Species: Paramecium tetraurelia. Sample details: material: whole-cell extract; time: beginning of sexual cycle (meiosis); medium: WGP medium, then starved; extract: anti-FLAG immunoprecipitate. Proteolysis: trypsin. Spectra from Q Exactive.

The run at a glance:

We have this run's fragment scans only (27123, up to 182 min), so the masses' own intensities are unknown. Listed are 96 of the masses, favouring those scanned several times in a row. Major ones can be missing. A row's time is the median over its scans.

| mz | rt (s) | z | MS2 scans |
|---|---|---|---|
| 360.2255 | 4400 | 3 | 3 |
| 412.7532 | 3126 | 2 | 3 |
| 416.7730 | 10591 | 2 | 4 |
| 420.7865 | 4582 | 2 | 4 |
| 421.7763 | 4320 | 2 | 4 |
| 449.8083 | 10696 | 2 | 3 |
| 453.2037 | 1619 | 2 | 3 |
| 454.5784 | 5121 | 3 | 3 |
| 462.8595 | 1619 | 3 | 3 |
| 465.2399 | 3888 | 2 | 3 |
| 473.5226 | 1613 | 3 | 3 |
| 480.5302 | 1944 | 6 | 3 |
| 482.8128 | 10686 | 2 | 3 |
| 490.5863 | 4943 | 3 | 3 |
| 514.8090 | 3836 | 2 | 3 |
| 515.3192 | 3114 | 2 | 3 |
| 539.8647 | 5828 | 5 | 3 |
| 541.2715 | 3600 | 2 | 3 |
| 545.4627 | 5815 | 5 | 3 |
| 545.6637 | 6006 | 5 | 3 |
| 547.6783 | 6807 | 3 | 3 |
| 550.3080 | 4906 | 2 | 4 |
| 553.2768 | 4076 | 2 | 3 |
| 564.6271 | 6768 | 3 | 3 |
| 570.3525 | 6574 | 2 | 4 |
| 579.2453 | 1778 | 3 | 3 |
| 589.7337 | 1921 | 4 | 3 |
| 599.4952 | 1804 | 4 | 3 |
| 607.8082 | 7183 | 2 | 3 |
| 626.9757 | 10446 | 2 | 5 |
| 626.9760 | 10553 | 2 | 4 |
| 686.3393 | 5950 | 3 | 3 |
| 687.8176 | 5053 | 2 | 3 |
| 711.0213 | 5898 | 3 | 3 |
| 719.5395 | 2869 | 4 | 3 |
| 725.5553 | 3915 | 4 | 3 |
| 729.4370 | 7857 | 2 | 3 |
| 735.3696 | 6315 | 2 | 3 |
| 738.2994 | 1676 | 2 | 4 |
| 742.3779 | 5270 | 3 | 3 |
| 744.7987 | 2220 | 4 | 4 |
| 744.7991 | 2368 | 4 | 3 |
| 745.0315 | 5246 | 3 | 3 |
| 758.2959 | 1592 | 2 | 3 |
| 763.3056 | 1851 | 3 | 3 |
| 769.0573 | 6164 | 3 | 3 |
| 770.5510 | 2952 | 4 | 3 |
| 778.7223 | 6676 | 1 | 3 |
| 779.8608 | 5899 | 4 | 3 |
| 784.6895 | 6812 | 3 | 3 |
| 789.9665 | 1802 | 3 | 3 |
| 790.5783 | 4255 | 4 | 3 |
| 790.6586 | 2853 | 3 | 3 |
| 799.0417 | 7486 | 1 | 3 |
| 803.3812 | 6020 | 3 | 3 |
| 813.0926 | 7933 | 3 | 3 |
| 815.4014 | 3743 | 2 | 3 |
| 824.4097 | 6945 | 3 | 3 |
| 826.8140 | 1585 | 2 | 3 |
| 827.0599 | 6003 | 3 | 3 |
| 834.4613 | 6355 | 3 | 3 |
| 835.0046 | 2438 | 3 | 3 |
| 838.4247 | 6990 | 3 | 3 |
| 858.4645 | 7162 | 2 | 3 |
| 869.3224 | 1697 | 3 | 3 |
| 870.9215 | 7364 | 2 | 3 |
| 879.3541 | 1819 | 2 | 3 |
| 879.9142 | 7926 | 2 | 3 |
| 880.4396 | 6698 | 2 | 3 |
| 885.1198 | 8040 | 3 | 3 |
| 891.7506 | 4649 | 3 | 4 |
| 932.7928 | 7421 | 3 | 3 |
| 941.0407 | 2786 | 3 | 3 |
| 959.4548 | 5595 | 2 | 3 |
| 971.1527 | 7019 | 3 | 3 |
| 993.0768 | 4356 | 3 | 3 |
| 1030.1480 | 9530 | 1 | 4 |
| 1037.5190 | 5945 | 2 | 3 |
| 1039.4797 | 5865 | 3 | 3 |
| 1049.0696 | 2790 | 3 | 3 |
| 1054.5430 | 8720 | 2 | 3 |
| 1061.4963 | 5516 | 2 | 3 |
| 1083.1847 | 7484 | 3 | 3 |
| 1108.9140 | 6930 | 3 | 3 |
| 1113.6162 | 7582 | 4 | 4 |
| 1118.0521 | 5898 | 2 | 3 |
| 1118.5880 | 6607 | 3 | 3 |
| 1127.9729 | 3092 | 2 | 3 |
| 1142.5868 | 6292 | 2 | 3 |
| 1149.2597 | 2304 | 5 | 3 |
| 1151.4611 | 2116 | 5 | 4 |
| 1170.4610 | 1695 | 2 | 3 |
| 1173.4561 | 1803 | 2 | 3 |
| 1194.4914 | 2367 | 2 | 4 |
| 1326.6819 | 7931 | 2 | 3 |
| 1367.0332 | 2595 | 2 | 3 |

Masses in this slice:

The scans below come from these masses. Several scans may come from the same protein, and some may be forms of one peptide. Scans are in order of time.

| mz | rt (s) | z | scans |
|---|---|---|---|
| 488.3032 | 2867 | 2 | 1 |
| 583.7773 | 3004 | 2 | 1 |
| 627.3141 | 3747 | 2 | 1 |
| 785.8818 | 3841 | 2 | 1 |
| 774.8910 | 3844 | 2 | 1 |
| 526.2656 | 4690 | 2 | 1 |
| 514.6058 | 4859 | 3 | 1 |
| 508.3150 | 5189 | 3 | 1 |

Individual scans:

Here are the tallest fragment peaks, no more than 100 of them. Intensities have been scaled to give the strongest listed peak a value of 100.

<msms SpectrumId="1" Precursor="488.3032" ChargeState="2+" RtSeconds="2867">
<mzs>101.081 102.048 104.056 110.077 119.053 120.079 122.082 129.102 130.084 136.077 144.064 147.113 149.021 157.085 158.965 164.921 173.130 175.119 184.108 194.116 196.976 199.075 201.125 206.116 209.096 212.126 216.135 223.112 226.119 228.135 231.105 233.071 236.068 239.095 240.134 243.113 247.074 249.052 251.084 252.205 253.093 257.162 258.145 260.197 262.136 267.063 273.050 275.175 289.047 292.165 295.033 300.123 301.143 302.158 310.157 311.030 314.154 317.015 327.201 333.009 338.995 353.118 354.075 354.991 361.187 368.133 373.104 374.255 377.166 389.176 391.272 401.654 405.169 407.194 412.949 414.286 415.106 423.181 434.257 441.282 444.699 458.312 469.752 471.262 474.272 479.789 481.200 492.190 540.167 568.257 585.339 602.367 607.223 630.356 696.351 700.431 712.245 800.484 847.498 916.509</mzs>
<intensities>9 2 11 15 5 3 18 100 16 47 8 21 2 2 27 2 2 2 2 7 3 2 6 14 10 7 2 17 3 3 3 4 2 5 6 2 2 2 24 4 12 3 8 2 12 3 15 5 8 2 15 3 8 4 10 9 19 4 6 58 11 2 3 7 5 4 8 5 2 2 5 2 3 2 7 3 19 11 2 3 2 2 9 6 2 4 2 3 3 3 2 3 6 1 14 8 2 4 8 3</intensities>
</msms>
Call: KFNVLVQK
Est. probability: 0.80
Next best: none of these - 0.20
Ions assigned: 147.113 = y1; 275.175 = y2; 700.431 = y6; 847.498 = y7; 602.367 = b5; 129.102 = y1-H2O; 130.084 = y1-NH3; 257.162 = y2-H2O; 258.145 = y2-NH3; 585.339 = b5-NH3; 479.789 = p-NH3++; 120.079 = immonium F

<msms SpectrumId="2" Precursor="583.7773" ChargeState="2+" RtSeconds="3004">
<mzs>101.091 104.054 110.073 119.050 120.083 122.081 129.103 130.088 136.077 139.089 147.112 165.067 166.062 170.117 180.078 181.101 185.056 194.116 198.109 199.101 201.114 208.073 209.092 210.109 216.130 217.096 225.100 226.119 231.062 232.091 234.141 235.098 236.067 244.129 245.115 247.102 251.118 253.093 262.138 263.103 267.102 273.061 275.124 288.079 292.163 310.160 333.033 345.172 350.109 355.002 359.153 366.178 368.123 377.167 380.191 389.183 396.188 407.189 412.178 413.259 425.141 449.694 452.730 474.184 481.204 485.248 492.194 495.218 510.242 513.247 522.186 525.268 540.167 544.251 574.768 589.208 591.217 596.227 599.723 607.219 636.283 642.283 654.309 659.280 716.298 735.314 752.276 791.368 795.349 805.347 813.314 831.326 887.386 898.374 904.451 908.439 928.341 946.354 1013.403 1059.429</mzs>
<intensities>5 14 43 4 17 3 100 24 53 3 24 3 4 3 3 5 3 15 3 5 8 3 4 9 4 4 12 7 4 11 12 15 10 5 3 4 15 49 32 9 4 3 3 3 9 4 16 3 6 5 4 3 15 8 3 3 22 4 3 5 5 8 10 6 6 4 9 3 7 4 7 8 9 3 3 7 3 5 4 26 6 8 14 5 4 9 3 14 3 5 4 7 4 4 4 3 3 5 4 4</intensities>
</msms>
Call: FDLHEYQSK
Est. probability: 0.99
Next best: n/a
Ions assigned: 147.112 = y1; 234.141 = y2; 525.268 = y4; 654.309 = y5; 791.368 = y6; 396.188 = y6++; 904.451 = y7; 452.730 = y7++; 510.242 = y8++; 263.103 = b2; 513.247 = b4; 642.283 = b5; 805.347 = b6; 129.103 = y1-H2O; 130.088 = y1-NH3; 216.130 = y2-H2O; 345.172 = y3-NH3; 485.248 = a4; 574.768 = p-H2O++; 366.178 = internal DLH; 380.191 = internal LHE; 495.218 = internal DLHE; 110.073 = immonium H; 120.083 = immonium F; 136.077 = immonium Y

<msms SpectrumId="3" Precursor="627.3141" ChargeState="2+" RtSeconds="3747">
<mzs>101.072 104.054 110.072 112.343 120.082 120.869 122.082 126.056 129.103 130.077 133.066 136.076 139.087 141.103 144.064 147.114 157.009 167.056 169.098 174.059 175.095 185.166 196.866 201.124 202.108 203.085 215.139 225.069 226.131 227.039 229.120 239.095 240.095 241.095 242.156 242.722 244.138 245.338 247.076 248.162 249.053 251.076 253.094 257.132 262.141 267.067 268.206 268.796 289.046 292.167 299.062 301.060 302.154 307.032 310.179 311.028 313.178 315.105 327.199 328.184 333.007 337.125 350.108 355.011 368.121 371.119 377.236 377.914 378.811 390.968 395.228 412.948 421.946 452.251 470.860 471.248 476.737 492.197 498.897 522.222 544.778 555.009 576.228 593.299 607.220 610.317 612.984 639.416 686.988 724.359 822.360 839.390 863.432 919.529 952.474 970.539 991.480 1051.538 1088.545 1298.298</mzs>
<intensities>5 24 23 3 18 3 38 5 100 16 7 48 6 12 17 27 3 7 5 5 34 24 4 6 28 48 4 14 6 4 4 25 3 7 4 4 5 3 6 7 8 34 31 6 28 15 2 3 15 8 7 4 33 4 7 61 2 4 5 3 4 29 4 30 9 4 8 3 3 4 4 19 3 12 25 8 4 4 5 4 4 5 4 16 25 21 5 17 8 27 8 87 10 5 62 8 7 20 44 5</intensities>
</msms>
Call: VCVIDNGTGFTK
Est. probability: 0.99
Next best: n/a
Ions assigned: 147.114 = y1; 248.162 = y2; 395.228 = y3; 452.251 = y4; 610.317 = y6; 724.359 = y7; 839.390 = y8; 952.474 = y9; 476.737 = y9++; 1051.538 = y10; 203.085 = b2; 302.154 = b3; 129.103 = y1-H2O; 593.299 = y6-NH3; 822.360 = y8-NH3; 328.184 = internal VID; 120.082 = immonium F

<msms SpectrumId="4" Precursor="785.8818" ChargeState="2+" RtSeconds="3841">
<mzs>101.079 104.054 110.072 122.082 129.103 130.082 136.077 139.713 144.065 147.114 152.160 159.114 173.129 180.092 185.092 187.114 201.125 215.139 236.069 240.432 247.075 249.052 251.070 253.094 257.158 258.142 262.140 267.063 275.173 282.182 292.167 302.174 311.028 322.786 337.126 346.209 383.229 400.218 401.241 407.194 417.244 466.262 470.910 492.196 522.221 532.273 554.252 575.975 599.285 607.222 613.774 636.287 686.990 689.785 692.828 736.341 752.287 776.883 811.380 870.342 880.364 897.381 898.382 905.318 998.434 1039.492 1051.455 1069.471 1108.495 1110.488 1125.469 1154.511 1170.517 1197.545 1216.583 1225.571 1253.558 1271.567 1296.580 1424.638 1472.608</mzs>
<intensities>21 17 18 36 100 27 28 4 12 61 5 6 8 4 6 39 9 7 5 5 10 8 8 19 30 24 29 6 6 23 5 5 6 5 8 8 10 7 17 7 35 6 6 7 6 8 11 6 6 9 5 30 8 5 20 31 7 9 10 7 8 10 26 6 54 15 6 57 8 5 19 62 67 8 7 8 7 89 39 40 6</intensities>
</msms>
Call: VSITTATDLDDAAQK with a sodium ion in place of a proton (+21.982 Da) (unlocalised)
Est. probability: 0.90
Next best: n/a
Ions assigned: 147.114 = y1; 275.173 = y2; 346.209 = y3; 417.244 = y4; 532.273 = y5; 897.381 = y8; 998.434 = y9; 1069.471 = y10; 1170.517 = y11; 1271.567 = y12; 636.287 = y12++; 692.828 = y13++; 736.341 = y14++; 401.241 = b4; 811.380 = b8; 1039.492 = b10; 1154.511 = b11; 1225.571 = b12; 1296.580 = b13; 1424.638 = b14; 129.103 = y1-H2O; 257.158 = y2-H2O; 258.142 = y2-NH3; 400.218 = y4-NH3; 880.364 = y8-NH3; 1051.455 = y10-H2O; 1253.558 = y12-H2O; 282.182 = b3-H2O; 383.229 = b4-H2O; 159.114 = a2; 776.883 = p-H2O++; 173.129 = internal SI-CO; 201.125 = internal SI; 215.139 = internal IT

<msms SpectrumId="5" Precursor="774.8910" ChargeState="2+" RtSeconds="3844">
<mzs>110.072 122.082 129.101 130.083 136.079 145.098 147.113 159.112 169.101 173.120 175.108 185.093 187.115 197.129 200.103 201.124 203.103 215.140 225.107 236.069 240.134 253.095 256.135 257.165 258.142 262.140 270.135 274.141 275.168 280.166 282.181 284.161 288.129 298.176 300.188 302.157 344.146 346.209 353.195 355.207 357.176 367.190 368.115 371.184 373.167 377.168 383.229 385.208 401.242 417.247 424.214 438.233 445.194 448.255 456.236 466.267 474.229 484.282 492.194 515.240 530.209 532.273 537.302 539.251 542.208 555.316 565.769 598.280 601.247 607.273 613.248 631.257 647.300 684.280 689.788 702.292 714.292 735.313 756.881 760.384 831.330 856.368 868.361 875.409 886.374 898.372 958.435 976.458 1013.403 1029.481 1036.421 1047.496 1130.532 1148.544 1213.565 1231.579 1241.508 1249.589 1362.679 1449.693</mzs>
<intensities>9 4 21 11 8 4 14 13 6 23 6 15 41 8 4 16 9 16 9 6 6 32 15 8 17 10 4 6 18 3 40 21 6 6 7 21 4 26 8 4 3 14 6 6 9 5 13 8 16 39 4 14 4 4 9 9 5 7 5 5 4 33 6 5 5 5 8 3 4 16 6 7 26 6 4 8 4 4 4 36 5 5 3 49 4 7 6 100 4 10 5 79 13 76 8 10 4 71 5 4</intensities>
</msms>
Compared with scan 4, the neutral mass is about 21.98 Da lighter. Shared peaks include scan 4's b4, y1, y2, y3, y4 and y5. Moved by the same mass: scan 4's y8 to 875.409, y9 to 976.458, y10 to 1047.496, y11 to 1148.544, y12 to 1249.589.
Call: VSITTATDLDDAAQK
Est. probability: 0.99
Next best: n/a
Ions assigned: 147.113 = y1; 275.168 = y2; 346.209 = y3; 417.247 = y4; 532.273 = y5; 647.300 = y6; 760.384 = y7; 875.409 = y8; 976.458 = y9; 1047.496 = y10; 1148.544 = y11; 1249.589 = y12; 1362.679 = y13; 1449.693 = y14; 300.188 = b3; 401.242 = b4; 129.101 = y1-H2O; 258.142 = y2-NH3; 515.240 = y5-NH3; 958.435 = y9-H2O; 1029.481 = y10-H2O; 1130.532 = y11-H2O; 565.769 = y11-H2O++; 1231.579 = y12-H2O; 282.181 = b3-H2O; 383.229 = b4-H2O; 484.282 = b5-H2O; 555.316 = b6-H2O; 159.112 = a2; 175.108 = internal TT-CO; 185.093 = internal TT-H2O; 197.129 = internal IT-H2O; 200.103 = internal AQ; 201.124 = internal SI; 203.103 = internal TT; 215.140 = internal IT; 274.141 = internal TTA; 344.146 = internal DLD; 445.194 = internal TDLD

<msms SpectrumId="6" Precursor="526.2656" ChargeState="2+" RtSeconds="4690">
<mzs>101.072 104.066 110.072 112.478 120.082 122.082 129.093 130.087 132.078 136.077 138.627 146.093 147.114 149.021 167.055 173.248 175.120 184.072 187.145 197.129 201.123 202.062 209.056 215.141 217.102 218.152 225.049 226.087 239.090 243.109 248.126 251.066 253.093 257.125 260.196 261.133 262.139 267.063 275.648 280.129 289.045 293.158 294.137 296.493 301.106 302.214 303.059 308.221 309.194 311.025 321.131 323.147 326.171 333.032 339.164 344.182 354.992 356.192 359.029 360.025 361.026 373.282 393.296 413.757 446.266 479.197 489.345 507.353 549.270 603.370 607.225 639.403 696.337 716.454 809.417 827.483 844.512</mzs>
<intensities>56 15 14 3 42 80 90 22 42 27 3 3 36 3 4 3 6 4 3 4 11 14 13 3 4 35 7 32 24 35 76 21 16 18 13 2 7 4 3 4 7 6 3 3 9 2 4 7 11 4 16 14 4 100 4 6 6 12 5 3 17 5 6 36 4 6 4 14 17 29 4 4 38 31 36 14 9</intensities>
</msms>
Call: NQLFCIDAK
Est. probability: 0.99
Next best: n/a
Ions assigned: 147.114 = y1; 218.152 = y2; 446.266 = y4; 549.270 = y5; 696.337 = y6; 809.417 = y7; 243.109 = b2; 356.192 = b3; 130.087 = y1-NH3; 201.123 = y2-NH3; 339.164 = b3-NH3; 479.197 = internal FCID; 101.072 = immonium Q; 120.082 = immonium F

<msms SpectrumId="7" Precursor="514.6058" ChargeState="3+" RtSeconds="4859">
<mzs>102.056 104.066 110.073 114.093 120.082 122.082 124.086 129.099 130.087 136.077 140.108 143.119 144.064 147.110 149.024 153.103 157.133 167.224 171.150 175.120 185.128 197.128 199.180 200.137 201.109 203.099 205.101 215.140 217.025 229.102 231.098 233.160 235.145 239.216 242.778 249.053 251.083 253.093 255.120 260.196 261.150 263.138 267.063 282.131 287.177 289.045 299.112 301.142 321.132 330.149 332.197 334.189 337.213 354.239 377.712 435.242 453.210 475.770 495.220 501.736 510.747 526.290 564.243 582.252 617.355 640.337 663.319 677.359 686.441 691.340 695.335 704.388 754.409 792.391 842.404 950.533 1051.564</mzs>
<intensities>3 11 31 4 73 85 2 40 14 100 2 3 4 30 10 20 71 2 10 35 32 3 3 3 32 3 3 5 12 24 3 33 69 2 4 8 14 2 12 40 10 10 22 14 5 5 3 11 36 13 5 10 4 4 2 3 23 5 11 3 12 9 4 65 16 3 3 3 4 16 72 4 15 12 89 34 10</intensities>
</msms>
Call: YVPMTPVHIEDLK
Est. probability: 0.99
Next best: n/a
Ions assigned: 147.110 = y1; 260.196 = y2; 617.355 = y5; 754.409 = y6; 377.712 = y6++; 950.533 = y8; 475.770 = y8++; 1051.564 = y9; 526.290 = y9++; 640.337 = y11++; 263.138 = b2; 130.087 = y1-NH3; 235.145 = a2; 332.197 = a3; 330.149 = internal PMT; 334.189 = internal PVH; 495.220 = internal HIED; 691.340 = internal PVHIED; 102.056 = immonium E; 110.073 = immonium H; 136.077 = immonium Y
Probable second peptide in the scan: ALFLEYDR, charge 2, m/z 513.77; its peaks: 175.120 = y1; 185.128 = b2; 453.210 = y3; 582.252 = y4; 695.335 = y5; 842.404 = y6

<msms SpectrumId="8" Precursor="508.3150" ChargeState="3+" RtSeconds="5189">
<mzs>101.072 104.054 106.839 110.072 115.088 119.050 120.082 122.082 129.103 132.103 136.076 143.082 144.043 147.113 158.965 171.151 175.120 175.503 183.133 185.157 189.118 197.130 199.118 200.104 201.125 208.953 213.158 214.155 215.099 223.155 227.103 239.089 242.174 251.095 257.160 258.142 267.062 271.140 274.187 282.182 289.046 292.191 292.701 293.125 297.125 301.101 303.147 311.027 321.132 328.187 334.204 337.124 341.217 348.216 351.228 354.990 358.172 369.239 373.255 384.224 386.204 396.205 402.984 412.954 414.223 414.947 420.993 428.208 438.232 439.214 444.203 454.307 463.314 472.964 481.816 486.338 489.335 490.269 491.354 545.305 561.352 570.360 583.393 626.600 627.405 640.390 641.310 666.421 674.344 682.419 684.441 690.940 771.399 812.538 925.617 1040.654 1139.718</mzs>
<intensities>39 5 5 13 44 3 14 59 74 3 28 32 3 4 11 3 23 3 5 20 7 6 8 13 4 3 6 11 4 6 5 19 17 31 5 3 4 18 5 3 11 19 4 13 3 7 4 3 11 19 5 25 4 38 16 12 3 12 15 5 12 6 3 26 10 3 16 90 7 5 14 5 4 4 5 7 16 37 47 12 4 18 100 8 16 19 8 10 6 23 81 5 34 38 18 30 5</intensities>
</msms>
Call: AAQLVDLKTPLVVR
Est. probability: 0.99
Next best: n/a
Ions assigned: 175.120 = y1; 274.187 = y2; 373.255 = y3; 486.338 = y4; 583.393 = y5; 684.441 = y6; 812.538 = y7; 925.617 = y8; 463.314 = y8++; 1040.654 = y9; 1139.718 = y10; 570.360 = y10++; 690.940 = y12++; 143.082 = b2; 271.140 = b3; 384.224 = b4; 257.160 = y2-NH3; 666.421 = y6-H2O; 454.307 = y8-H2O++; 561.352 = y10-H2O++; 682.419 = y12-NH3++; 115.088 = a2; 328.187 = internal LVD; 341.217 = internal QLV; 101.072 = immonium Q

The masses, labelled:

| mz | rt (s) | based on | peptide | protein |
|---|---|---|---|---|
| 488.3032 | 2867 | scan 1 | KFNVLVQK (uncertain) | a variant or close relative of Succinate--CoA ligase [ADP-forming] subunit beta, mitochondrial (A0BED7), if the peptide is right |
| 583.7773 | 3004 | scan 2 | FDLHEYQSK | Succinate--CoA ligase [ADP-forming] subunit beta, mitochondrial (A0BED7) |
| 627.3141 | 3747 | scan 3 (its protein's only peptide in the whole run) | VCVIDNGTGFTK | Actin (A0CQQ2) (rests on one peptide) |
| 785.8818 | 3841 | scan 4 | VSITTATDLDDAAQK with a sodium ion in place of a proton (+21.982 Da) (unlocalised) | Succinate--CoA ligase [ADP-forming] subunit beta, mitochondrial (A0BED7) |
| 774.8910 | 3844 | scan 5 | VSITTATDLDDAAQK | Succinate--CoA ligase [ADP-forming] subunit beta, mitochondrial (A0BED7) |
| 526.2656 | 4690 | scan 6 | NQLFCIDAK | Succinate--CoA ligase [ADP-forming] subunit beta, mitochondrial (A0BED7) |
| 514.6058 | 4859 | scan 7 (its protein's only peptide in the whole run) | YVPMTPVHIEDLK | Transmembrane protein (A0BAP7) (rests on one peptide) |
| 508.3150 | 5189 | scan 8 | AAQLVDLKTPLVVR | Succinate--CoA ligase [ADP-forming] subunit beta, mitochondrial (A0BED7) |

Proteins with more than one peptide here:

- Scans 2, 4, 5, 6 and 8: 4 peptides of Succinate--CoA ligase [ADP-forming] subunit beta, mitochondrial (GSPATT00027937001, A0BED7). These scans cover residues 43-51, 256-264, 388-401 and 424-438 of its 449 residues. Scan 1 may belong here too.